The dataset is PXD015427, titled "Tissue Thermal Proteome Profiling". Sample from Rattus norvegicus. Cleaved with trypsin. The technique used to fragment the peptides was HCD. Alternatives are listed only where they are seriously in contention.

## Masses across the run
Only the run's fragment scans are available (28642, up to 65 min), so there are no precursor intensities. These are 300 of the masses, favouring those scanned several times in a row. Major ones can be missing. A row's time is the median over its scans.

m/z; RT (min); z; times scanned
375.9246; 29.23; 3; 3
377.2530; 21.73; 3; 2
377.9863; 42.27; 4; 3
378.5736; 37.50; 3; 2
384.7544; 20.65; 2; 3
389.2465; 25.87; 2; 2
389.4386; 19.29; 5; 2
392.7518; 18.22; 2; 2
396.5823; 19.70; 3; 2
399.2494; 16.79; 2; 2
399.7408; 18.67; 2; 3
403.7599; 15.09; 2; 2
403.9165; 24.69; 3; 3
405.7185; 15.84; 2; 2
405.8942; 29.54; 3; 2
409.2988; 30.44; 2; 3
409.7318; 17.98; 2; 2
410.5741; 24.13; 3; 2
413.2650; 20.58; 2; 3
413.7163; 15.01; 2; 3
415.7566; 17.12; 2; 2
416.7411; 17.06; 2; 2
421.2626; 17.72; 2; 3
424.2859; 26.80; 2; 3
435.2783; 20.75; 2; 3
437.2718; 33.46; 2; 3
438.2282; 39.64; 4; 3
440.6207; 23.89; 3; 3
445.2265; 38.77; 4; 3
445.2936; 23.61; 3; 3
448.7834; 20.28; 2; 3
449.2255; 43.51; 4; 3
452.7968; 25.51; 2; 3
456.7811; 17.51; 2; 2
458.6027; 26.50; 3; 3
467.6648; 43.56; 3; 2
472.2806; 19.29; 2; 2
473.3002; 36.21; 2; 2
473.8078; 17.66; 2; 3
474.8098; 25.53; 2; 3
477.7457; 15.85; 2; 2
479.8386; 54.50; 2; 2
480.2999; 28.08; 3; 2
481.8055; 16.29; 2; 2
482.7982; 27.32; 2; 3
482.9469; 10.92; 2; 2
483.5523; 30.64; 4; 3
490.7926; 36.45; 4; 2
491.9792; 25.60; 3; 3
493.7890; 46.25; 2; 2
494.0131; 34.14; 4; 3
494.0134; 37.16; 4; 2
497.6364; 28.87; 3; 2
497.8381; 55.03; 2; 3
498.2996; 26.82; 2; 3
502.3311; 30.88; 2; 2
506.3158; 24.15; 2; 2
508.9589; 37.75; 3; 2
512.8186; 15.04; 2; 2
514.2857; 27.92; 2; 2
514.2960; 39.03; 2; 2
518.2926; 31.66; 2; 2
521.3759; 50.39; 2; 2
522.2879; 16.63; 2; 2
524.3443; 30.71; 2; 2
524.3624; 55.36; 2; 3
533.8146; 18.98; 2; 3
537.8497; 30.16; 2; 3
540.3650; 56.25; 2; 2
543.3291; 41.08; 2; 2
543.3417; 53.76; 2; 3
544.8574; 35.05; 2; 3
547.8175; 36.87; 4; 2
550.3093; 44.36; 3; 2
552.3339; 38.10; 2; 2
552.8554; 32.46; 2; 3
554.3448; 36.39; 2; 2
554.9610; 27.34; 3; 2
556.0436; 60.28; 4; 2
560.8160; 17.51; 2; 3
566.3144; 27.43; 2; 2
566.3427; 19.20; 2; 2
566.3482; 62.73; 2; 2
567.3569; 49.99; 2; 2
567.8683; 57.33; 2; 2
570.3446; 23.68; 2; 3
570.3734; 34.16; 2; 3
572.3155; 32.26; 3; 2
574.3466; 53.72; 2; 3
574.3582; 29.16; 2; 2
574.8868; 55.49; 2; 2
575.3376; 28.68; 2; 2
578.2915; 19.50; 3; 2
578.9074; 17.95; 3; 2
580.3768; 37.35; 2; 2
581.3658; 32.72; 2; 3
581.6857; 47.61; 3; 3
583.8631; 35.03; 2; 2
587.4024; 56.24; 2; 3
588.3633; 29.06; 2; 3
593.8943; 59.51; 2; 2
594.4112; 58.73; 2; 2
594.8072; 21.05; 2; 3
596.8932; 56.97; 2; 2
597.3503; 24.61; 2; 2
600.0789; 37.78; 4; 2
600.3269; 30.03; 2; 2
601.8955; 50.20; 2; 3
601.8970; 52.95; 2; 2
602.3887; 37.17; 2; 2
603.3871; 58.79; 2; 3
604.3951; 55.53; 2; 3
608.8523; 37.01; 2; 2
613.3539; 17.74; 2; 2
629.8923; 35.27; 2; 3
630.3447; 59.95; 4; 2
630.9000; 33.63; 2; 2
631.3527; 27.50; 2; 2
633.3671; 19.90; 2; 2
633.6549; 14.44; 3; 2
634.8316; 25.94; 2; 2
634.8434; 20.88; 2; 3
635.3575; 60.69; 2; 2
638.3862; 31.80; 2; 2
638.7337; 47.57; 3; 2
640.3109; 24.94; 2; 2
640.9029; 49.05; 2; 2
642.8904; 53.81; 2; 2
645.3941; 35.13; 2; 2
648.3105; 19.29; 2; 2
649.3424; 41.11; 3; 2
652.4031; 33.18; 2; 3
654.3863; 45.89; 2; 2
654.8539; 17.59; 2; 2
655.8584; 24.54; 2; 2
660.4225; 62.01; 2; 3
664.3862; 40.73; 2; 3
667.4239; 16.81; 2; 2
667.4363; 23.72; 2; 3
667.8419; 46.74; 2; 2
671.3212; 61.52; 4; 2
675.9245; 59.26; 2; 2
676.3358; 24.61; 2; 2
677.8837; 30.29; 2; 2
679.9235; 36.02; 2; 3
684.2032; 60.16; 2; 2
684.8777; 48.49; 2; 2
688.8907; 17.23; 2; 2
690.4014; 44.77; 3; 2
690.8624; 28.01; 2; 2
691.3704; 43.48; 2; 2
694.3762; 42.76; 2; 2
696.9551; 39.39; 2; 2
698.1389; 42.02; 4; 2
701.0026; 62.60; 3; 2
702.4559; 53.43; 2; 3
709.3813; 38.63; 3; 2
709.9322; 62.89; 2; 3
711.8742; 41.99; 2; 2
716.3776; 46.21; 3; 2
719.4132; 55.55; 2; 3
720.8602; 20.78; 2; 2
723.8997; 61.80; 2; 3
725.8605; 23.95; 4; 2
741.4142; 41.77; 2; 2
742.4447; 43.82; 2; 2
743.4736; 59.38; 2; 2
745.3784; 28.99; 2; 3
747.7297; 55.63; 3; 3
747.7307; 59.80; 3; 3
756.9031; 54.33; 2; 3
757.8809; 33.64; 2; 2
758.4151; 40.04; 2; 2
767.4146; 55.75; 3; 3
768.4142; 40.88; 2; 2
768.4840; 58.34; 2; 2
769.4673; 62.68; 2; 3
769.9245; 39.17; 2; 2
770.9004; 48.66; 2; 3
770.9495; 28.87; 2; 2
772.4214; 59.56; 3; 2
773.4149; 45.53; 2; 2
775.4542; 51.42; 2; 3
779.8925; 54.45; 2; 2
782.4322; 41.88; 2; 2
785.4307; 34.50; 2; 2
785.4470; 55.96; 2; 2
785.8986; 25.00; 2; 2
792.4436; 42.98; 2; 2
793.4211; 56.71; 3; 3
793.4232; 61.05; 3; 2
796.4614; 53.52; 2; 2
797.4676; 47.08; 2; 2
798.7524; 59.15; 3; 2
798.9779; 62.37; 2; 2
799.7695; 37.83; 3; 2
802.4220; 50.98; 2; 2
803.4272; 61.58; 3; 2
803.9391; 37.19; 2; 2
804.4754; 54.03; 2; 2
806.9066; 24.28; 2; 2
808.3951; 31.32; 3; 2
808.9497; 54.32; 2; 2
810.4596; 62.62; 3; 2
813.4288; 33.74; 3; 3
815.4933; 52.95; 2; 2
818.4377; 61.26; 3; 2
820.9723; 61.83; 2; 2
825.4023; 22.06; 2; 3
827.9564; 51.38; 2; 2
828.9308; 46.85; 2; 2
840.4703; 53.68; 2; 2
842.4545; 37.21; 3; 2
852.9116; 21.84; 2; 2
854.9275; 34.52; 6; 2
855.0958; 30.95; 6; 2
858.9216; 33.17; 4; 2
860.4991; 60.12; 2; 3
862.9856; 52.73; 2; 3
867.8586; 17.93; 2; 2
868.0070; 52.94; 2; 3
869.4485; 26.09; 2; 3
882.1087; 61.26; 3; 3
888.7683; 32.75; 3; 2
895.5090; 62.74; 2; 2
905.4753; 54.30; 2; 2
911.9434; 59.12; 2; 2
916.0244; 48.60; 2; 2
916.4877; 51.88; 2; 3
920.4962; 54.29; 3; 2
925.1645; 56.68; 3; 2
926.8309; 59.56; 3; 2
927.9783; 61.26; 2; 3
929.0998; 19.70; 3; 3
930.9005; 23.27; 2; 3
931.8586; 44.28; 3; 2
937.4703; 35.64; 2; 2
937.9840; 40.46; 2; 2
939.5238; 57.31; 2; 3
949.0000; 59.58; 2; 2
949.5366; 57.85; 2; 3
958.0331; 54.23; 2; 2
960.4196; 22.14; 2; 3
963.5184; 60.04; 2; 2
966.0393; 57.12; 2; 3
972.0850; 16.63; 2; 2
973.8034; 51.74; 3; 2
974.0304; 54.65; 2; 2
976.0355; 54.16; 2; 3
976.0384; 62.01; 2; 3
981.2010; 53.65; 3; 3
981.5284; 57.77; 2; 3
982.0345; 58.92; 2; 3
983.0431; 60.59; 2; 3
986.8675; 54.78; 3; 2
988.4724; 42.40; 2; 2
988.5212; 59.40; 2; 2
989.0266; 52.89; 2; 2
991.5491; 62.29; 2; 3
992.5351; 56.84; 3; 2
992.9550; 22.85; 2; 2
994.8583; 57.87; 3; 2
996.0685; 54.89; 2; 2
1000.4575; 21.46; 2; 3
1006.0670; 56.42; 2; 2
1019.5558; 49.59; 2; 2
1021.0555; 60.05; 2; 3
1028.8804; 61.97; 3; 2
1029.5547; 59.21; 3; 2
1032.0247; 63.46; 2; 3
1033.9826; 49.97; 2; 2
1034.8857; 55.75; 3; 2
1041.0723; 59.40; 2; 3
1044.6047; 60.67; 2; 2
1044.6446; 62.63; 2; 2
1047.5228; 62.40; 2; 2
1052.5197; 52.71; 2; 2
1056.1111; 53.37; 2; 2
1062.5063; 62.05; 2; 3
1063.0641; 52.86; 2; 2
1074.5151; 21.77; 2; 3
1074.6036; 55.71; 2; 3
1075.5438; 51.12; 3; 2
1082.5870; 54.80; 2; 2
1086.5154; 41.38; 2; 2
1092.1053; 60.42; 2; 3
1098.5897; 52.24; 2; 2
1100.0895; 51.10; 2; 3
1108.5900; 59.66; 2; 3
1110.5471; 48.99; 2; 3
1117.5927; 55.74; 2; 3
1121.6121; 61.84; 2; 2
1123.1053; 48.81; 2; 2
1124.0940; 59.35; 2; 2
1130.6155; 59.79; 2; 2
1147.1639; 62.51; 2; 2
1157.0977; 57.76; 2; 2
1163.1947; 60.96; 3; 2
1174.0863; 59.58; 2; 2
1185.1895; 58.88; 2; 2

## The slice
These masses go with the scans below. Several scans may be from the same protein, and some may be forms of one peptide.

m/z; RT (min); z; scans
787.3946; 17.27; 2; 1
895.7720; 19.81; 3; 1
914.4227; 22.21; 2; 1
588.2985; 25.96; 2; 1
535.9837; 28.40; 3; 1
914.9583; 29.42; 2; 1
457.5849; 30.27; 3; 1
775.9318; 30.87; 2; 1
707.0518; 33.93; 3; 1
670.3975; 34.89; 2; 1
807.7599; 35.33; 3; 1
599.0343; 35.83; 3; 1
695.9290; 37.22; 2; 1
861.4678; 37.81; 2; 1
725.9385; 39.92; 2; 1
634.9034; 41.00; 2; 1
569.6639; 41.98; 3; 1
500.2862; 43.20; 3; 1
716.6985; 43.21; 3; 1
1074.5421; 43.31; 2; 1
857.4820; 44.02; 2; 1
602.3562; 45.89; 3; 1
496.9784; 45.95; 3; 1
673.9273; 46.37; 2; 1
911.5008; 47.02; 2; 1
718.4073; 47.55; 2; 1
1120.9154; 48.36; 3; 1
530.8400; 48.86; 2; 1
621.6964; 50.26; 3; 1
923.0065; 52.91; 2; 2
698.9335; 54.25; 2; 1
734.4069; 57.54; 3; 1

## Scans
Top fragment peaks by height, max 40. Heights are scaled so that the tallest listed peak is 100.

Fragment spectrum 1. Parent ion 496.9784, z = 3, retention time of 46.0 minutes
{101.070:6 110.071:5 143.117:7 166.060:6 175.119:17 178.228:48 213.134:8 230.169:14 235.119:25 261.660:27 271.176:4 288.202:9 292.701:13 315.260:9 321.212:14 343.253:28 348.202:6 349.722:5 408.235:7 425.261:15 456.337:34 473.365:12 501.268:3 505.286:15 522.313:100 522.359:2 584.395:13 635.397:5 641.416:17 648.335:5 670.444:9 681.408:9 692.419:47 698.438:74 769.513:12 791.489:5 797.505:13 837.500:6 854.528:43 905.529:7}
Sequence: [TMT6plex]-ILQGGVGIPHIR
How sure: high
Protein: Casein kinase I isoform alpha (Csnk1a1, P97633)
Peak annotations:
- 101.070: immonium Q
- 110.071: immonium H
- 175.119: y_1
- 213.134: y_3(2+)
- 230.169: tag ion
- 235.119: int PH
- 261.660: y_4(2+)
- 271.176: y_2-NH3
- 288.202: y_2
- 315.260: a_1
- 343.253: b_1
- 348.202: int IPH
- 408.235: y_3-NH3
- 425.261: y_3
- 456.337: b_2
- 505.286: y_4-NH3
- 522.313: y_4
- 584.395: b_3
- 635.397: y_5
- 641.416: b_4
- 670.444: a_5
- 681.408: b_5-NH3
- 692.419: y_6
- 698.438: b_5
- 769.513: a_6
- 791.489: y_7
- 797.505: b_6
- 837.500: b_7-NH3
- 854.528: b_7
- 905.529: y_9

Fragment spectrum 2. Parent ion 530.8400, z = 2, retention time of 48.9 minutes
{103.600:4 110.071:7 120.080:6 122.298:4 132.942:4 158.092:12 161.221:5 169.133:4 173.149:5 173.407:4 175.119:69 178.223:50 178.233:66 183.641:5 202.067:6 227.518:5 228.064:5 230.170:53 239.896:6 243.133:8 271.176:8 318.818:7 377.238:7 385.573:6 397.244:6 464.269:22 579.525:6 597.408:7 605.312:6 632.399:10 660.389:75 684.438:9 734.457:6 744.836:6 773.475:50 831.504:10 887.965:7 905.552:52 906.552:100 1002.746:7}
Sequence: [TMT6plex]-FSPVLIR
How sure: fairly high
Protein: Vacuolar protein sorting-associated protein 18 homolog (Vps18, F7F0E9)
Peak annotations:
- 120.080: immonium F
- 158.092: y_1-NH3
- 175.119: y_1
- 230.170: tag ion
- 271.176: y_2-NH3
- 377.238: b_1
- 397.244: int SPVL
- 464.269: b_2
- 597.408: y_5
- 632.399: a_4
- 660.389: b_4
- 684.438: y_6
- 773.475: b_5

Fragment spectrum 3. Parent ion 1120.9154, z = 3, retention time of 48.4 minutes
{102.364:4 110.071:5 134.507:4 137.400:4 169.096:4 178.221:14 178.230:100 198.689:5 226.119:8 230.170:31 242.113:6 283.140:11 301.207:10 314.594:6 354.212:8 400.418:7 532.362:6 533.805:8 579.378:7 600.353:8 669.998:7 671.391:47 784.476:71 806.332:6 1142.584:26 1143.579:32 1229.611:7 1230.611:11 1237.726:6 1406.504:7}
Sequence: [TMT6plex]-APTTALPQGVVM[Oxidation]AASPGSLHSPQQLAEEATR
How sure: low
Protein: cAMP-responsive element modulator (Crem, Q03061), if the peptide is right
Peak annotations:
- 110.071: immonium H
- 230.170: tag ion
- 242.113: int SPG
- 283.140: int PQG
- 301.207: b_1
- 600.353: b_4
- 671.391: b_5
- 784.476: b_6
- 1142.584: y_10
- 1143.579: y_10 13C
- 1229.611: y_11

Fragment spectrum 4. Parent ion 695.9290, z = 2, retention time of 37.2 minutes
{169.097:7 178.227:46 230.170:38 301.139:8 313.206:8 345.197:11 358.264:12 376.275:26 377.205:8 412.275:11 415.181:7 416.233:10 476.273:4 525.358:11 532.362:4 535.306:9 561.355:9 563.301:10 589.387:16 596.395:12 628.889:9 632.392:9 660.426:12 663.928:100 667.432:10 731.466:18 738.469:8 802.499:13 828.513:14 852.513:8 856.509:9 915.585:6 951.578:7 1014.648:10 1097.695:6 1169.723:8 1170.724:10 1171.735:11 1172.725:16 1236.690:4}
Sequence: [TMT6plex]-M[Oxidation]VLAAAGGVK[TMT6plex]
How sure: high
Protein: Cytochrome b-c1 complex subunit 1, mitochondrial (Uqcrc1, Q68FY0)
Peak annotations:
- 230.170: tag ion
- 358.264: y_1-H2O
- 376.275: y_1
- 377.205: b_1
- 412.275: b_2-CH4SO
- 476.273: b_2
- 525.358: b_3-CH4SO
- 532.362: y_3
- 561.355: a_3
- 589.387: y_4
- 596.395: b_4-CH4SO
- 660.426: y_5
- 663.928: parent-CH4SO(2+)
- 667.432: b_5-CH4SO
- 731.466: y_6
- 738.469: b_6-CH4SO
- 802.499: y_7
- 852.513: b_8-CH4SO
- 915.585: y_8
- 951.578: b_9-CH4SO
- 1014.648: y_9

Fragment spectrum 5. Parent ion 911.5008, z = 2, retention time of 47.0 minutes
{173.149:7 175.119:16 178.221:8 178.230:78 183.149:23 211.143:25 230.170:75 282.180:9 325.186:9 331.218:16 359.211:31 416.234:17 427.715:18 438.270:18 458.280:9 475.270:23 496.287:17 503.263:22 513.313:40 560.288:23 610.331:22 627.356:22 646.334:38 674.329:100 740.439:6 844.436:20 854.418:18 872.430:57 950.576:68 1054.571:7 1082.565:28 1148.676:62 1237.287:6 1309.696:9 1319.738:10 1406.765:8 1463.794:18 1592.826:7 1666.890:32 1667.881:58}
Sequence: [TMT6plex]-EGSGNPTPLINPLAGR
How sure: high
Protein: CCR4-NOT transcription complex, subunit 2 (Cnot2, A0A8I5Y9U2)
Peak annotations:
- 175.119: y_1
- 183.149: int PL-CO
- 211.143: int PL
- 230.170: tag ion
- 282.180: int PLA
- 325.186: int INP
- 331.218: a_1
- 359.211: b_1
- 416.234: b_2
- 438.270: int PLIN
- 475.270: a_3
- 496.287: y_5-NH3
- 503.263: b_3
- 513.313: y_5
- 560.288: b_4
- 610.331: y_6-NH3
- 627.356: y_6
- 646.334: a_5
- 674.329: b_5
- 740.439: y_7
- 844.436: a_7
- 854.418: b_7-H2O
- 872.430: b_7
- 950.576: y_9
- 1054.571: a_9
- 1082.565: b_9
- 1148.676: y_11
- 1309.696: b_11
- 1319.738: y_13
- 1463.794: y_15

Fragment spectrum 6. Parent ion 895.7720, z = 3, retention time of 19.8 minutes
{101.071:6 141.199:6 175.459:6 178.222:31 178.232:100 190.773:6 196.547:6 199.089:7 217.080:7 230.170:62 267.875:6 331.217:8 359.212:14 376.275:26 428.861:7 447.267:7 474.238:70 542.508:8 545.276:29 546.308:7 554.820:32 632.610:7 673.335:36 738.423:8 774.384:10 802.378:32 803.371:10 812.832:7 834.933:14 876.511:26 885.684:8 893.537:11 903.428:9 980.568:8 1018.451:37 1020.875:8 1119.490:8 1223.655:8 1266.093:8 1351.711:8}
Sequence: [TMT6plex]-EDAQETDTSQQDQSPTYRK[TMT6plex]
How sure: high
Protein: Alpha-1-antiproteinase (Serpina1, P17475)
Peak annotations:
- 101.071: immonium Q
- 217.080: int TD
- 230.170: tag ion
- 331.217: a_1
- 359.212: b_1
- 376.275: y_1
- 474.238: b_2
- 545.276: b_3
- 546.308: y_7-NH3(2+)
- 554.820: y_7(2+)
- 673.335: b_4
- 774.384: a_5
- 802.378: b_5
- 876.511: y_5-NH3
- 893.537: y_5
- 903.428: b_6
- 980.568: y_6
- 1018.451: b_7
- 1119.490: b_8
- 1223.655: y_8
- 1351.711: y_9

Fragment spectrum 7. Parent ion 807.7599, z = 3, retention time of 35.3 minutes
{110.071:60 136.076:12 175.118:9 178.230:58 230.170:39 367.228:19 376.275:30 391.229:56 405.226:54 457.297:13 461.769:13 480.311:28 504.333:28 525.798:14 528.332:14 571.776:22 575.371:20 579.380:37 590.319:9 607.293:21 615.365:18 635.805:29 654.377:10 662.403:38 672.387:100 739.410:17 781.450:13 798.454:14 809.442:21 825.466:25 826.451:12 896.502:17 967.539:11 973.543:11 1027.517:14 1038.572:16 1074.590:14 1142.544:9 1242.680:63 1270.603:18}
Sequence: [TMT6plex]-HLVC[Carbamidomethyl]SSGGN[Deamidated]AGIAAAYSAQK[TMT6plex]
How sure: high
Protein: Serine dehydratase-like (Sdsl, A0A6N3IN21)
Peak annotations:
- 110.071: immonium H
- 136.076: immonium Y
- 230.170: tag ion
- 367.228: b_1
- 376.275: y_1
- 480.311: b_2
- 504.333: y_2
- 571.776: b_9(2+)
- 575.371: y_3
- 579.380: b_3
- 607.293: b_10(2+)
- 635.805: b_11(2+)
- 662.403: y_4
- 739.410: b_4
- 825.466: y_5
- 896.502: y_6
- 967.539: y_7
- 1027.517: b_8
- 1038.572: y_8
- 1142.544: b_9
- 1270.603: b_11

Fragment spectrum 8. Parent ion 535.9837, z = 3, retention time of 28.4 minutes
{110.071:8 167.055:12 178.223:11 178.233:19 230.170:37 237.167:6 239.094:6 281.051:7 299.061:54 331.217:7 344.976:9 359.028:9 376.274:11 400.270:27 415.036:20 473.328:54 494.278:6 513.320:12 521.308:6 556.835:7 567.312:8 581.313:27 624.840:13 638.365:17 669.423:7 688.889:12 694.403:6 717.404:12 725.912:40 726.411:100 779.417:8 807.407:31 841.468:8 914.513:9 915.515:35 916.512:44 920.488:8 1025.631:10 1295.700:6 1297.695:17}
Sequence: [TMT6plex]-TYSPELGRPK[TMT6plex]
How sure: high
Protein: Spermatogenesis-defective protein 39 homolog (Vipas39, Q5PQN6)
Peak annotations:
- 230.170: tag ion
- 237.167: y_2(2+)
- 331.217: b_1
- 376.274: y_1
- 400.270: y_5(2+)
- 473.328: y_2
- 494.278: b_2
- 513.320: y_7(2+)
- 556.835: y_8(2+)
- 567.312: b_8(2+)
- 581.313: b_3
- 638.365: y_9(2+)
- 669.423: y_4-NH3
- 779.417: a_5
- 807.407: b_5
- 920.488: b_6
- 1025.631: y_7

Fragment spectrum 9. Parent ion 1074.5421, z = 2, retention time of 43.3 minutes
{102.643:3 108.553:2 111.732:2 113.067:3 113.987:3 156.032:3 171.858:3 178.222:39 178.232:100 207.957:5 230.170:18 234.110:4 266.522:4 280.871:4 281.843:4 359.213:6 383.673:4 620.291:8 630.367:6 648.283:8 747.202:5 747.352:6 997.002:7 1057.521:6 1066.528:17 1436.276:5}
Sequence: [TMT6plex]-EC[Carbamidomethyl]EVLSEVVEDREAVR
How sure: fairly high
Protein: Serine dehydratase-like (Sdsl, A0A6N3IN21)
Peak annotations:
- 230.170: tag ion
- 359.213: b_1
- 620.291: a_3
- 630.367: y_5
- 648.283: b_3
- 747.352: b_4

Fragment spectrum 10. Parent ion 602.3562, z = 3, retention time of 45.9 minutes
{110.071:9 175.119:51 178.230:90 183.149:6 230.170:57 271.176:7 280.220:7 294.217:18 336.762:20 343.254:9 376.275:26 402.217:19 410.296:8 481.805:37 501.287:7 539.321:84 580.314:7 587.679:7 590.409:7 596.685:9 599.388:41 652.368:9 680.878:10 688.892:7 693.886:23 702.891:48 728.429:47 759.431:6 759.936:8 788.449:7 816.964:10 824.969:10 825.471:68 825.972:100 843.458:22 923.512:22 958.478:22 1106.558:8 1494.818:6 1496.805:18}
Sequence: [TMT6plex]-K[TMT6plex]LFDDEPTIIR
How sure: high
Protein: UMP-CMP kinase 2, mitochondrial (Cmpk2, D3ZC63)
Peak annotations:
- 175.119: y_1
- 230.170: tag ion
- 271.176: y_2-NH3
- 294.217: b_1(2+)
- 481.805: b_4(2+)
- 539.321: b_5(2+)
- 596.685: parent-NH3(3+)
- 599.388: y_5
- 652.368: b_7(2+)
- 693.886: b_8-H2O(2+)
- 702.891: b_8(2+)
- 728.429: y_6
- 759.431: b_9(2+)
- 759.936: b_9(2+) 13C
- 843.458: y_7
- 958.478: y_8

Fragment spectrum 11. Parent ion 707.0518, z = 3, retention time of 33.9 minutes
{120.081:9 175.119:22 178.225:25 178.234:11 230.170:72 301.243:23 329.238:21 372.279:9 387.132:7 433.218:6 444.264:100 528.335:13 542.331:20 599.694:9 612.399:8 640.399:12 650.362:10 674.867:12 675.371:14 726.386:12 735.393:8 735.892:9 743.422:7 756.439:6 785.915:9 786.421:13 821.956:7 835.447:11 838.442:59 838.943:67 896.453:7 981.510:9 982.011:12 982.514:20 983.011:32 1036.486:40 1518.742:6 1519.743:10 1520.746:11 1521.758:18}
Sequence: [TMT6plex]-VDPQGK[TMT6plex]PC[Carbamidomethyl]ETVFQR
How sure: high
Protein: RNA pseudouridine synthase domain containing 2 (Rpusd2, D4ACD4)
Peak annotations:
- 120.081: immonium F
- 175.119: y_1
- 230.170: tag ion
- 301.243: a_1
- 329.238: b_1
- 387.132: int PC[Carbamidomethyl]E
- 433.218: y_3-NH3
- 444.264: b_2
- 542.331: b_6(2+)
- 640.399: int PQGK[TMT6plex]
- 650.362: y_5
- 735.393: b_9(2+)
- 735.892: b_9(2+) 13C
- 785.915: b_10(2+)
- 786.421: b_10(2+) 13C
- 835.447: b_11(2+)
- 838.442: y_12(2+)
- 838.943: y_12(2+) 13C
- 1036.486: y_8

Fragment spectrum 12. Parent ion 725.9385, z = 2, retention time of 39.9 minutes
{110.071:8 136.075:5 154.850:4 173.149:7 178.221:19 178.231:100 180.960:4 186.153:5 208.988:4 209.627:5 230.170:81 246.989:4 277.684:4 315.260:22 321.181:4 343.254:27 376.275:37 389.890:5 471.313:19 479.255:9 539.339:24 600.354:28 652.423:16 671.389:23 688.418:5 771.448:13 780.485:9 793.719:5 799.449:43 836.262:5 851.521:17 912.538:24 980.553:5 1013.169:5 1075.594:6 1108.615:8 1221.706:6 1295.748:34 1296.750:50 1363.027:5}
Sequence: [TMT6plex]-LQEAQLYK[TMT6plex]
How sure: high
Protein: Tetratricopeptide repeat protein 9C (Ttc9c, Q6P5P3)
Peak annotations:
- 136.075: immonium Y
- 230.170: tag ion
- 315.260: a_1
- 343.254: b_1
- 376.275: y_1
- 471.313: b_2
- 539.339: y_2
- 600.354: b_3
- 652.423: y_3
- 671.389: b_4
- 780.485: y_4
- 799.449: b_5
- 851.521: y_5
- 912.538: b_6
- 980.553: y_6
- 1075.594: b_7
- 1108.615: y_7

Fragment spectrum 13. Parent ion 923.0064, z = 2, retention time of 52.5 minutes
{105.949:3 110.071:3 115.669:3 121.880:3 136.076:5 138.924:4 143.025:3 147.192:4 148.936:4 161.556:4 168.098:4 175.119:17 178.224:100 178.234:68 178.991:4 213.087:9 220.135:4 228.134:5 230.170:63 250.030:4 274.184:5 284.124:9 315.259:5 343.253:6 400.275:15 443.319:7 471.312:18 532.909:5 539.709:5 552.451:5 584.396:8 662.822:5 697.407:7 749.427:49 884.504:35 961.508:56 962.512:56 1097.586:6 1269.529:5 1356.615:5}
Sequence: [TMT6plex]-LGALQGDPDALNLYR
How sure: high
Protein: Vacuolar protein sorting-associated protein 18 homolog (Vps18, F7F0E9)
Peak annotations:
- 136.076: immonium Y
- 175.119: y_1
- 230.170: tag ion
- 284.124: int PDA
- 315.259: a_1
- 343.253: b_1
- 400.275: b_2
- 443.319: a_3
- 471.312: b_3
- 584.396: b_4
- 749.427: y_6
- 884.504: b_7
- 961.508: y_8
- 962.512: y_8 13C

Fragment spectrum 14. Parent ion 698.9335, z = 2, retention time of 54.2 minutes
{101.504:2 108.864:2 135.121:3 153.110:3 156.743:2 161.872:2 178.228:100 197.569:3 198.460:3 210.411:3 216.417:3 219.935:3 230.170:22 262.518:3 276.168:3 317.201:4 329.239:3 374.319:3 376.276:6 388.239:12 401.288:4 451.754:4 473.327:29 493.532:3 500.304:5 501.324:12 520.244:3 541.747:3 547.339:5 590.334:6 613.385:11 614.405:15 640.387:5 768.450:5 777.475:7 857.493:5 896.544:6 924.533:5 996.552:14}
Sequence: [TMT6plex]-SAILYFPK[TMT6plex]
How sure: high
Protein: Alpha-1-antiproteinase (Serpina1, P17475)
Peak annotations:
- 230.170: tag ion
- 317.201: b_1
- 376.276: y_1
- 388.239: b_2
- 473.327: y_2
- 501.324: b_3
- 614.405: b_4
- 777.475: b_5
- 896.544: y_5
- 924.533: b_6

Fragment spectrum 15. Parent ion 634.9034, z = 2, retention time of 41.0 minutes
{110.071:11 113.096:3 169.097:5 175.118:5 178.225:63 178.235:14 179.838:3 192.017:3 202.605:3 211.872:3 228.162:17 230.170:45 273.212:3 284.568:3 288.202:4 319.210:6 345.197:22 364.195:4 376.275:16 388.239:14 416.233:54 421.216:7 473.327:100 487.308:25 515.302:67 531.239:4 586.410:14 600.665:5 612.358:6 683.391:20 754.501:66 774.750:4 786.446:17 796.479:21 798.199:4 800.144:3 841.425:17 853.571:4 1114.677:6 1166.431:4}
Sequence: [TMT6plex]-DAVPALPK[TMT6plex]
How sure: high
Protein: Sperm microtubule inner protein 10 (Spmip10, D4AAL1)
Peak annotations:
- 169.097: int PA
- 230.170: tag ion
- 345.197: b_1
- 376.275: y_1
- 388.239: a_2
- 416.233: b_2
- 473.327: y_2
- 487.308: a_3
- 515.302: b_3
- 586.410: y_3
- 612.358: b_4
- 683.391: b_5
- 754.501: y_5
- 796.479: b_6
- 853.571: y_6

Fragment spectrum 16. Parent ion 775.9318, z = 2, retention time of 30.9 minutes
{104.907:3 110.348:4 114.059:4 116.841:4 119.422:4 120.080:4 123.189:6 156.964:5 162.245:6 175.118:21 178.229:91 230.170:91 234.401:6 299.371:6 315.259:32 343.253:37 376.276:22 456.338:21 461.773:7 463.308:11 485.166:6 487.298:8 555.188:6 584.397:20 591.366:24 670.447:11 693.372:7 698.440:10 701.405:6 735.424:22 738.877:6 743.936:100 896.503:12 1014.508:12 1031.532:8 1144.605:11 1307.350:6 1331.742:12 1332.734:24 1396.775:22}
Sequence: [TMT6plex]-ILQNM[Oxidation]DQSK[TMT6plex]
How sure: fairly high
Protein: Membrane metallo-endopeptidase-like 1 (Mmel1, P0C1T0)
Peak annotations:
- 230.170: tag ion
- 315.259: a_1
- 343.253: b_1
- 376.276: y_1
- 456.338: b_2
- 463.308: y_2
- 584.397: b_3
- 591.366: y_3
- 670.447: a_4
- 698.440: b_4
- 743.936: parent-CH4SO(2+)
- 896.503: b_6-CH4SO
- 1031.532: y_7-CH4SO

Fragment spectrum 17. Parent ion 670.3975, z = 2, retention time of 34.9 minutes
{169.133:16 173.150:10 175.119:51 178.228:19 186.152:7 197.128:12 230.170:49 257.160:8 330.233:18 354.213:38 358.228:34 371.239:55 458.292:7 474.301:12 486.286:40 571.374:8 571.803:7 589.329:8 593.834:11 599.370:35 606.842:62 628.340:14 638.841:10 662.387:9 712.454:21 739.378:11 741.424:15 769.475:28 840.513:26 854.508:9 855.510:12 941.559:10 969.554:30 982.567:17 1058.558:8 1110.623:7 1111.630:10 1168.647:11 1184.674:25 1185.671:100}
Sequence: [TMT6plex]-QQLLGAEPVR
How sure: high
Protein: UBX domain protein 6 (Ubxn6, A0A0G2K012)
Peak annotations:
- 169.133: int PV-CO
- 175.119: y_1
- 197.128: int PV
- 230.170: tag ion
- 257.160: y_2-NH3
- 330.233: a_1
- 354.213: y_3-NH3
- 358.228: b_1
- 371.239: y_3
- 458.292: a_2
- 486.286: b_2
- 571.374: a_3
- 599.370: b_3
- 628.340: y_6
- 712.454: b_4
- 741.424: y_7
- 769.475: b_5
- 840.513: b_6
- 854.508: y_8
- 941.559: a_7
- 969.554: b_7
- 982.567: y_9

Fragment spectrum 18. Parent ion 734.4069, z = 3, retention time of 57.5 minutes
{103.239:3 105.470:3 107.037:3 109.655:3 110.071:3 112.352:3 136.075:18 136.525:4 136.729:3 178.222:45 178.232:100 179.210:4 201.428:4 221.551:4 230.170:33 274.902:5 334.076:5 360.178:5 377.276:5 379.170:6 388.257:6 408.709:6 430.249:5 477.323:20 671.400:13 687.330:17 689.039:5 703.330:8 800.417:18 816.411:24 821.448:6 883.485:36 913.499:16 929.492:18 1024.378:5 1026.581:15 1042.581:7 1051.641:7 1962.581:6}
Sequence: [TMT6plex]-EAP[Oxidation]C[Carbamidomethyl]ILIYIPDGHTK[TMT6plex]
How sure: medium
Protein: Bifunctional glutamate/proline--tRNA ligase (Eprs1, A0A8I6GJ92), if the peptide is right
Peak annotations:
- 110.071: immonium H
- 136.075: immonium Y
- 230.170: tag ion
- 430.249: b_2
- 477.323: y_2
- 671.400: y_4
- 703.330: b_4
- 816.411: b_5
- 821.448: y_12-NH3(2+)
- 883.485: y_6
- 913.499: y_14-NH3(2+)
- 929.492: b_6
- 1042.581: b_7

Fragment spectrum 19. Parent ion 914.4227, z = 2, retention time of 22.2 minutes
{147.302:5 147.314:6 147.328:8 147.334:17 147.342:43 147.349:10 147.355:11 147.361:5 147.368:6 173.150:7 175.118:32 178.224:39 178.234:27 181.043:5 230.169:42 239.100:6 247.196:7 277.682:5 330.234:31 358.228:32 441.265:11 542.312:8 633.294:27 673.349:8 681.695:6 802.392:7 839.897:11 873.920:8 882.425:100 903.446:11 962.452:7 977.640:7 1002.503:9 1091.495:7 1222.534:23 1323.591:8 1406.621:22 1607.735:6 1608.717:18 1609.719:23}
Sequence: [TMT6plex]-QM[Oxidation]TMETVESQQDR
How sure: high
Protein: cAMP-responsive element modulator (Crem, Q03061)
Peak annotations:
- 175.118: y_1
- 230.169: tag ion
- 330.234: a_1
- 358.228: b_1
- 441.265: b_2-CH4SO
- 542.312: b_3-CH4SO
- 633.294: y_5
- 673.349: b_4-CH4SO
- 802.392: b_5-CH4SO
- 882.425: parent-CH4SO(2+)
- 903.446: b_6-CH4SO
- 962.452: y_8
- 1091.495: y_9
- 1222.534: y_10
- 1323.591: y_11
- 1406.621: y_12-CH4SO

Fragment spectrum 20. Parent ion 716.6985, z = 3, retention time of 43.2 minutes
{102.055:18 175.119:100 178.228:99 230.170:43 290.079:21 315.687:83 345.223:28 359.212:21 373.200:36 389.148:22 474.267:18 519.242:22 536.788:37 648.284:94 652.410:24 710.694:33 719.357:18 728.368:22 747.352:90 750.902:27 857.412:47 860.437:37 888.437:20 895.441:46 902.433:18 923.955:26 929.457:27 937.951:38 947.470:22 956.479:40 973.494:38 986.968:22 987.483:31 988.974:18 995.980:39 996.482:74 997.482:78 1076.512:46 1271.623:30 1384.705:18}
The same neutral mass as scan 9, at another charge and at about the same time. The peaks in common include that scan's b_1, b_3 and b_4.
Sequence: [TMT6plex]-EC[Carbamidomethyl]EVLSEVVEDREAVR
How sure: high
Protein: Serine dehydratase-like (Sdsl, A0A6N3IN21)
Peak annotations:
- 102.055: immonium E
- 175.119: y_1
- 230.170: tag ion
- 290.079: int C[Carbamidomethyl]E
- 315.687: y_5(2+)
- 345.223: y_3
- 359.212: b_1
- 373.200: y_6(2+)
- 389.148: int C[Carbamidomethyl]EV
- 474.267: y_4
- 519.242: b_2
- 536.788: y_9(2+)
- 648.284: b_3
- 710.694: parent-H2O(3+)
- 719.357: a_4
- 728.368: y_6-NH3
- 747.352: b_4
- 750.902: y_13(2+)
- 857.412: y_7-NH3
- 860.437: b_5
- 895.441: y_15(2+)
- 902.433: b_13(2+)
- 929.457: b_6-H2O
- 937.951: b_14(2+)
- 947.470: b_6
- 956.479: y_8-NH3
- 987.483: b_15(2+)
- 1076.512: b_7
- 1271.623: y_11-NH3
- 1384.705: y_12-NH3

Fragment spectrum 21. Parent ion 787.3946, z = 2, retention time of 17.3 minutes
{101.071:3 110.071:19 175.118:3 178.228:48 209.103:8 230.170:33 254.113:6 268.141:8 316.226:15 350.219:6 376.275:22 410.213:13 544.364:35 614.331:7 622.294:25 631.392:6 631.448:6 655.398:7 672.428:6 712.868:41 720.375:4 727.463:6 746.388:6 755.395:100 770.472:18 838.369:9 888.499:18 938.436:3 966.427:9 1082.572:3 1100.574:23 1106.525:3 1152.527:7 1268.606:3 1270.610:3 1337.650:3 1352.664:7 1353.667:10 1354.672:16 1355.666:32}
Sequence: [Acetyl]-M[Oxidation]QRPDSEQPAK[TMT6plex]
How sure: high
Protein: Deoxynucleoside triphosphate triphosphohydrolase SAMHD1 (Samhd1, D3Z898)
Peak annotations:
- 101.071: immonium Q
- 230.170: tag ion
- 254.113: b_2-CH4SO
- 376.275: y_1
- 410.213: b_3-CH4SO
- 544.364: y_3
- 622.294: b_5-CH4SO
- 655.398: y_4-NH3
- 672.428: y_4
- 755.395: parent-CH4SO(2+)
- 838.369: b_7-CH4SO
- 888.499: y_6
- 966.427: b_8-CH4SO
- 1082.572: y_8-H2O
- 1100.574: y_8

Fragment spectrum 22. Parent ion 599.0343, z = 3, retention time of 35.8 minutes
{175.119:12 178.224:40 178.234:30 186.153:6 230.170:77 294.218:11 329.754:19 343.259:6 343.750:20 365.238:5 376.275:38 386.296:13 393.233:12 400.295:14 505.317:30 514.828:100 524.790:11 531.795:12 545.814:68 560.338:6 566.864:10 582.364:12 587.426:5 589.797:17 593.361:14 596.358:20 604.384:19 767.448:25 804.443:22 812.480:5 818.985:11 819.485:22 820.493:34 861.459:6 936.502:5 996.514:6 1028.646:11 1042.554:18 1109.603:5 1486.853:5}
Sequence: [TMT6plex]-K[TMT6plex]VINDYVEK[TMT6plex]
How sure: high
Protein: Alpha-1-antiproteinase (Serpina1, P17475)
Peak annotations:
- 230.170: tag ion
- 294.218: b_1(2+)
- 343.750: b_2(2+)
- 376.275: y_1
- 400.295: b_3(2+)
- 505.317: y_2
- 514.828: b_5(2+)
- 587.426: b_1
- 593.361: parent-NH3(3+)
- 596.358: b_6(2+)
- 604.384: y_3
- 767.448: y_4
- 996.514: y_6
- 1028.646: b_5
- 1109.603: y_7

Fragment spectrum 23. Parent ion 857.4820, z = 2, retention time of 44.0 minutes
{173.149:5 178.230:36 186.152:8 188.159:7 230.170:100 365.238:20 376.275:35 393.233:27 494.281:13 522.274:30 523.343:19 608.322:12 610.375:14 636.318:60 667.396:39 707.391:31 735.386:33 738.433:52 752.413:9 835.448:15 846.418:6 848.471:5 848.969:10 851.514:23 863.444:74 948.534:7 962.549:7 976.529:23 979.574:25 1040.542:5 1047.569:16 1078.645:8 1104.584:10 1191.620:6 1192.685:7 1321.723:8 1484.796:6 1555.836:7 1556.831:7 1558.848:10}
Sequence: [TMT6plex]-YENVQIAGSFK[TMT6plex]
How sure: high
Protein: Serine dehydratase-like (Sdsl, A0A6N3IN21)
Peak annotations:
- 230.170: tag ion
- 365.238: a_1
- 376.275: y_1
- 393.233: b_1
- 494.281: a_2
- 522.274: b_2
- 523.343: y_2
- 608.322: a_3
- 610.375: y_3
- 636.318: b_3
- 667.396: y_4
- 707.391: a_4
- 735.386: b_4
- 738.433: y_5
- 835.448: a_5
- 846.418: b_5-NH3
- 848.471: parent-H2O(2+)
- 848.969: parent-NH3(2+)
- 851.514: y_6
- 863.444: b_5
- 948.534: a_6
- 962.549: y_7-NH3
- 976.529: b_6
- 979.574: y_7
- 1047.569: b_7
- 1078.645: y_8
- 1104.584: b_8
- 1191.620: b_9
- 1192.685: y_9
- 1321.723: y_10

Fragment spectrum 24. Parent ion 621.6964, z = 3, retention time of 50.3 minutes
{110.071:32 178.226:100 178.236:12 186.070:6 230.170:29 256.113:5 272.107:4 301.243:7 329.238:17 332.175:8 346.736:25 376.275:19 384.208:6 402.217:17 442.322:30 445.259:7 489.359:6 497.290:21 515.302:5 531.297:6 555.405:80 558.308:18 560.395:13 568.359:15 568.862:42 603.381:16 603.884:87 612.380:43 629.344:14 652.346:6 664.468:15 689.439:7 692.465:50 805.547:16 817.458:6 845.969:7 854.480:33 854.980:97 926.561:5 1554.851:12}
Sequence: [TMT6plex]-AQEALREFEAIK[TMT6plex]
How sure: fairly high
Protein: Tetratricopeptide repeat domain 21B (Ttc21b, A0A8I6GBB8)
Peak annotations:
- 230.170: tag ion
- 376.275: y_1
- 489.359: y_2
- 558.308: b_3
- 560.395: y_3
- 629.344: b_4
- 652.346: b_9(2+)
- 689.439: y_4

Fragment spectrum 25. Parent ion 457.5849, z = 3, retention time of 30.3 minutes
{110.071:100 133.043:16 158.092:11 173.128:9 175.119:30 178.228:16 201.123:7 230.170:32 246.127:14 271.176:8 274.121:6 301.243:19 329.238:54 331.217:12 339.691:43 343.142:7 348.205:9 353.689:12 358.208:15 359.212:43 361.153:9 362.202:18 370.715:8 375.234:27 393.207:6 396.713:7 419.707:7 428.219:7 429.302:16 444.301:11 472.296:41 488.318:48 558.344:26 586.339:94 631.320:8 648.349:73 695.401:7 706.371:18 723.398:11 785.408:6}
Sequence: [TMT6plex]-ELNHC[Carbamidomethyl]LSLR
How sure: high
Protein: Bifunctional glutamate/proline--tRNA ligase (Eprs1, A0A8I6GJ92)
Peak annotations:
- 110.071: immonium H
- 133.043: immonium C(cam)
- 158.092: y_1-NH3
- 173.128: int LS-CO
- 175.119: y_1
- 201.123: int LS
- 230.170: tag ion
- 246.127: int C[Carbamidomethyl]L-CO
- 271.176: y_2-NH3
- 274.121: int C[Carbamidomethyl]L
- 331.217: a_1
- 343.142: int C[Carbamidomethyl]LS-H2O
- 353.689: b_4-NH3(2+)
- 358.208: y_3-NH3
- 359.212: b_1
- 361.153: int C[Carbamidomethyl]LS
- 362.202: b_4(2+)
- 375.234: y_3
- 393.207: y_6(2+)
- 444.301: a_2
- 472.296: b_2
- 488.318: y_4
- 558.344: a_3
- 586.339: b_3
- 631.320: y_5-NH3
- 648.349: y_5
- 695.401: a_4
- 706.371: b_4-NH3
- 723.398: b_4
- 785.408: y_6

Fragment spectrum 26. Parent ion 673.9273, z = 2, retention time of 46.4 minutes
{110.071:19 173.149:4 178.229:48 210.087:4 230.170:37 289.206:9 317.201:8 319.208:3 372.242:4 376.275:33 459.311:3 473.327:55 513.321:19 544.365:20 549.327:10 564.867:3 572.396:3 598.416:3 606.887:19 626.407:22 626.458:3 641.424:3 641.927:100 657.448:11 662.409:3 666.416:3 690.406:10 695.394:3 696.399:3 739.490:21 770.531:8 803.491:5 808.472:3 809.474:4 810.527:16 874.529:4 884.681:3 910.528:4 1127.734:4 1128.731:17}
Sequence: [TMT6plex]-SM[Oxidation]LLLAPK[TMT6plex]
How sure: high
Protein: N-terminal kinase-like protein (Scyl1, Q5M9F8)
Peak annotations:
- 230.170: tag ion
- 289.206: a_1
- 317.201: b_1
- 376.275: y_1
- 473.327: y_2
- 513.321: b_3-CH4SO
- 544.365: y_3
- 549.327: a_3
- 626.407: b_4-CH4SO
- 641.927: parent-CH4SO(2+)
- 657.448: y_4
- 662.409: a_4
- 690.406: b_4
- 739.490: b_5-CH4SO
- 770.531: y_5
- 803.491: b_5
- 810.527: b_6-CH4SO
- 874.529: b_6

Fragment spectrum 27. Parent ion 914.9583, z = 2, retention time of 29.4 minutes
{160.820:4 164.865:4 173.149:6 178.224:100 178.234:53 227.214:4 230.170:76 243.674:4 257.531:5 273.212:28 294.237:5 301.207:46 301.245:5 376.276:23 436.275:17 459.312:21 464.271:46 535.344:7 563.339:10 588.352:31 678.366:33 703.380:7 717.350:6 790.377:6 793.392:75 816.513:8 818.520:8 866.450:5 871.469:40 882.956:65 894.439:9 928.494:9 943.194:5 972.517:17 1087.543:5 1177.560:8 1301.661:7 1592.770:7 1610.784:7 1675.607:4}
Sequence: [TMT6plex]-AYVDDTPADEM[Oxidation]K[TMT6plex]
How sure: high
Protein: Bifunctional glutamate/proline--tRNA ligase (Eprs1, A0A8I6GJ92)
Peak annotations:
- 230.170: tag ion
- 273.212: a_1
- 301.207: b_1
- 376.276: y_1
- 436.275: a_2
- 459.312: y_2-CH4SO
- 464.271: b_2
- 535.344: a_3
- 563.339: b_3
- 588.352: y_3-CH4SO
- 678.366: b_4
- 703.380: y_4-CH4SO
- 793.392: b_5
- 866.450: a_6
- 871.469: y_6-CH4SO
- 882.956: parent-CH4SO(2+)
- 894.439: b_6
- 972.517: y_7-CH4SO
- 1087.543: y_8-CH4SO
- 1177.560: b_9

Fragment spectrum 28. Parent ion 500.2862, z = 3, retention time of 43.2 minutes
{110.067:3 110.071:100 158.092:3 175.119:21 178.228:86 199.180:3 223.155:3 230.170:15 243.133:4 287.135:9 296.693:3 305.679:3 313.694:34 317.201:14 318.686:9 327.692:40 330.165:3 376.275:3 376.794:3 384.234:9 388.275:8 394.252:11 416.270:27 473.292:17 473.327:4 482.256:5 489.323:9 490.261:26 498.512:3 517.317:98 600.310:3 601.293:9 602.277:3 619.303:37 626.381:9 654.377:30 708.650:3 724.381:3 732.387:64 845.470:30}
Sequence: [TMT6plex]-SVTHLLESVER
How sure: high
Protein: Testis-expressed protein 44 (Tex44, Q5U2Y8)
Peak annotations:
- 110.071: immonium H
- 158.092: y_1-NH3
- 175.119: y_1
- 230.170: tag ion
- 243.133: int LE
- 287.135: y_2-NH3
- 317.201: b_1
- 318.686: b_4-H2O(2+)
- 327.692: b_4(2+)
- 330.165: int LES
- 384.234: b_5(2+)
- 388.275: a_2
- 416.270: b_2
- 489.323: a_3
- 490.261: y_4
- 517.317: b_3
- 601.293: y_5-H2O
- 602.277: y_5-NH3
- 619.303: y_5
- 626.381: a_4
- 654.377: b_4
- 732.387: y_6
- 845.470: y_7

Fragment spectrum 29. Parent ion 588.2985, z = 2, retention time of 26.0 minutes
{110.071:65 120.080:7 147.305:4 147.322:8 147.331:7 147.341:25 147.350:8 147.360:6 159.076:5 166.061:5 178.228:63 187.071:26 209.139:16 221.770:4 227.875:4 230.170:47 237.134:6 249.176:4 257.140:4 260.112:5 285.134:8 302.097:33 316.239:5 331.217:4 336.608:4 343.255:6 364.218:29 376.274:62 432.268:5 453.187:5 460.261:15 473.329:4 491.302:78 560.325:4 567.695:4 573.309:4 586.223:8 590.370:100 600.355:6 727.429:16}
Sequence: DADFHVDK[TMT6plex]
How sure: high
Protein: Alpha-1-antiproteinase (Serpina1, P17475)
Peak annotations:
- 110.071: immonium H
- 120.080: immonium F
- 159.076: a_2
- 187.071: b_2
- 209.139: int HV-CO
- 230.170: tag ion
- 237.134: int HV
- 257.140: int FH-CO
- 285.134: int FH
- 302.097: b_3
- 364.218: y_4(2+)
- 376.274: y_1
- 491.302: y_2
- 586.223: b_5
- 590.370: y_3
- 727.429: y_4

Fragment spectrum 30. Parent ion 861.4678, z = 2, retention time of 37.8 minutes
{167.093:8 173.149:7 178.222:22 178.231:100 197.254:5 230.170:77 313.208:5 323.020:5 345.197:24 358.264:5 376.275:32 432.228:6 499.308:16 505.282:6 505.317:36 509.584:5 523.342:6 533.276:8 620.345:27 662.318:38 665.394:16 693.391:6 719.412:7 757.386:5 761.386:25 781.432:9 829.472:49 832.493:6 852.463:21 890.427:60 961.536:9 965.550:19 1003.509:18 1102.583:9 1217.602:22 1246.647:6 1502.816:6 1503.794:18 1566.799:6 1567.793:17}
Sequence: [TMT6plex]-DSTEVEIVDEK[TMT6plex]
How sure: high
Protein: La ribonucleoprotein 1B (Larp1b, A0A8I5ZWA7)
Peak annotations:
- 230.170: tag ion
- 345.197: b_1
- 358.264: y_1-H2O
- 376.275: y_1
- 432.228: b_2
- 505.282: a_3
- 505.317: y_2
- 533.276: b_3
- 620.345: y_3
- 662.318: b_4
- 719.412: y_4
- 761.386: b_5
- 832.493: y_5
- 852.463: parent-H2O(2+)
- 890.427: b_6
- 961.536: y_6
- 1003.509: b_7
- 1102.583: b_8
- 1217.602: b_9

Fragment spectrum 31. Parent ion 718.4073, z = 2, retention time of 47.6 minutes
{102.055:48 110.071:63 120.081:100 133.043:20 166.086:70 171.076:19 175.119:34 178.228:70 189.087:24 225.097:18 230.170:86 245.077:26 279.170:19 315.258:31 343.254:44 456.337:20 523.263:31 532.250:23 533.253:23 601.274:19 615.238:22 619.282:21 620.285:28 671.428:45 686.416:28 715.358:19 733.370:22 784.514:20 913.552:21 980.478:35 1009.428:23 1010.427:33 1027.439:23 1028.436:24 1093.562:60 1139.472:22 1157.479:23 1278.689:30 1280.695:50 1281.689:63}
Sequence: [TMT6plex]-IITNLENAYR
How sure: high
Protein: Beta-hexosaminidase subunit beta (Hexb, Q6AXR4)
Peak annotations:
- 102.055: immonium E
- 175.119: y_1
- 230.170: tag ion
- 315.258: a_1
- 343.254: b_1
- 456.337: b_2
- 523.263: y_4
- 671.428: b_4
- 784.514: b_5
- 913.552: b_6
- 980.478: y_8
- 1093.562: y_9

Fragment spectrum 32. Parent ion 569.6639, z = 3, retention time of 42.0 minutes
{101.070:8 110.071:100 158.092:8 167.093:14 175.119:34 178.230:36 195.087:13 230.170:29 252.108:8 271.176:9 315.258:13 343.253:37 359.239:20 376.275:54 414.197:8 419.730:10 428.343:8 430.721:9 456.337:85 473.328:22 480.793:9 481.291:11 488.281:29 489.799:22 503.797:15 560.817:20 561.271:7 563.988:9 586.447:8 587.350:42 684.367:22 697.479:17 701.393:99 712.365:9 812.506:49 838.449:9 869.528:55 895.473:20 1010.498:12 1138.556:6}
Sequence: [TMT6plex]-LLLQDGHNVEALR
How sure: high
Protein: Tetratricopeptide repeat domain 21B (Ttc21b, A0A8I6GBB8)
Peak annotations:
- 101.070: immonium Q
- 110.071: immonium H
- 158.092: y_1-NH3
- 167.093: int GH-CO
- 175.119: y_1
- 195.087: int GH
- 230.170: tag ion
- 252.108: int HN
- 271.176: y_2-NH3
- 315.258: a_1
- 343.253: b_1
- 359.239: y_3
- 414.197: int LQDG
- 419.730: y_7(2+)
- 428.343: a_2
- 456.337: b_2
- 488.281: y_4
- 503.797: b_7(2+)
- 560.817: b_8(2+)
- 561.271: y_10-NH3(2+)
- 563.988: parent-NH3(3+)
- 587.350: y_5
- 684.367: y_6-NH3
- 697.479: b_4
- 701.393: y_6
- 812.506: b_5
- 838.449: y_7
- 869.528: b_6
- 895.473: y_8
- 1010.498: y_9
- 1138.556: y_10

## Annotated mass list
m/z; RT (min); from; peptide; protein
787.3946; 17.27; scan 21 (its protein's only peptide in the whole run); [Acetyl]-M[Oxidation]QRPDSEQPAK[TMT6plex]; Samhd1 (rests on one peptide)
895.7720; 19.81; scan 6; [TMT6plex]-EDAQETDTSQQDQSPTYRK[TMT6plex]; Serpina1
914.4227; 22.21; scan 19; [TMT6plex]-QM[Oxidation]TMETVESQQDR; Crem
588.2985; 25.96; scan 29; DADFHVDK[TMT6plex]; Serpina1
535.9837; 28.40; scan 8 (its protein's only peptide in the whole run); [TMT6plex]-TYSPELGRPK[TMT6plex]; Vipas39 (rests on one peptide)
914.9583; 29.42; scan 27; [TMT6plex]-AYVDDTPADEM[Oxidation]K[TMT6plex]; Eprs1
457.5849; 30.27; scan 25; [TMT6plex]-ELNHC[Carbamidomethyl]LSLR; Eprs1
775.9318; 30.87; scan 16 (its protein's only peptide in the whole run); [TMT6plex]-ILQNM[Oxidation]DQSK[TMT6plex]; Mmel1 (rests on one peptide)
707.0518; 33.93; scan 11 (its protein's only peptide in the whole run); [TMT6plex]-VDPQGK[TMT6plex]PC[Carbamidomethyl]ETVFQR; Rpusd2 (rests on one peptide)
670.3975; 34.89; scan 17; [TMT6plex]-QQLLGAEPVR; Ubxn6
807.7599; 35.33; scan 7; [TMT6plex]-HLVC[Carbamidomethyl]SSGGN[Deamidated]AGIAAAYSAQK[TMT6plex]; Sdsl
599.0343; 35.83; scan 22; [TMT6plex]-K[TMT6plex]VINDYVEK[TMT6plex]; Serpina1
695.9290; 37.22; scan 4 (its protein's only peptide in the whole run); [TMT6plex]-M[Oxidation]VLAAAGGVK[TMT6plex]; Uqcrc1 (rests on one peptide)
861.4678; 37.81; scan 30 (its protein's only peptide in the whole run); [TMT6plex]-DSTEVEIVDEK[TMT6plex]; Larp1b (rests on one peptide)
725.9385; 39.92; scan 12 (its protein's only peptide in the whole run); [TMT6plex]-LQEAQLYK[TMT6plex]; Ttc9c (rests on one peptide)
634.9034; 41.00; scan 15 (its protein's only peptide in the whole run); [TMT6plex]-DAVPALPK[TMT6plex]; Spmip10 (rests on one peptide)
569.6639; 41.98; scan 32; [TMT6plex]-LLLQDGHNVEALR; Ttc21b
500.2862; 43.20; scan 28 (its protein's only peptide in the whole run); [TMT6plex]-SVTHLLESVER; Tex44 (rests on one peptide)
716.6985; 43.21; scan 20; [TMT6plex]-EC[Carbamidomethyl]EVLSEVVEDREAVR; Sdsl
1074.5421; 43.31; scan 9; [TMT6plex]-EC[Carbamidomethyl]EVLSEVVEDREAVR; Sdsl
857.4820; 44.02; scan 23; [TMT6plex]-YENVQIAGSFK[TMT6plex]; Sdsl
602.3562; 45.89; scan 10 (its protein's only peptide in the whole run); [TMT6plex]-K[TMT6plex]LFDDEPTIIR; Cmpk2 (rests on one peptide)
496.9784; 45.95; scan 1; [TMT6plex]-ILQGGVGIPHIR; Csnk1a1
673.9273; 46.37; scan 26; [TMT6plex]-SM[Oxidation]LLLAPK[TMT6plex]; Scyl1
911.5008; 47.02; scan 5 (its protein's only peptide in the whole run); [TMT6plex]-EGSGNPTPLINPLAGR; Cnot2 (rests on one peptide)
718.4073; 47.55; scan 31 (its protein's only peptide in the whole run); [TMT6plex]-IITNLENAYR; Hexb (rests on one peptide)
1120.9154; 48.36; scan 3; [TMT6plex]-APTTALPQGVVM[Oxidation]AASPGSLHSPQQLAEEATR (uncertain); Crem, if the peptide is right
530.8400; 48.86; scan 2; [TMT6plex]-FSPVLIR; Vps18
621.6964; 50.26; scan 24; [TMT6plex]-AQEALREFEAIK[TMT6plex]; Ttc21b
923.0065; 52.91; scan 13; [TMT6plex]-LGALQGDPDALNLYR; Vps18
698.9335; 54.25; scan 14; [TMT6plex]-SAILYFPK[TMT6plex]; Serpina1
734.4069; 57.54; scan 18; [TMT6plex]-EAP[Oxidation]C[Carbamidomethyl]ILIYIPDGHTK[TMT6plex] (uncertain); Eprs1, if the peptide is right

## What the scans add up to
- Scans 2 and 13: 2 peptides of Vacuolar protein sorting-associated protein 18 homolog (Vps18, F7F0E9). These scans cover residues 503-517 and 598-604 of its 973 residues.
- Scans 6, 14, 22 and 29: 4 peptides of Alpha-1-antiproteinase (Serpina1, P17475). These scans cover residues 25-43, 173-181, 223-230 and 301-308 of its 411 residues.
- Scans 7, 9, 20 and 23: 3 peptides of Serine dehydratase-like (Sdsl, A0A6N3IN21). These scans cover residues 38-48, 66-85 and 244-259 of its 329 residues.
- Scans 24 and 32: 2 peptides of Tetratricopeptide repeat domain 21B (Ttc21b, A0A8I6GBB8). These scans cover residues 53-64 and 238-250 of its 1315 residues.
- Scans 25 and 27: 2 peptides of Bifunctional glutamate/proline--tRNA ligase (Eprs1, A0A8I6GJ92). These scans cover residues 101-109 and 289-300 of its 1519 residues. Scan 18 may belong here too.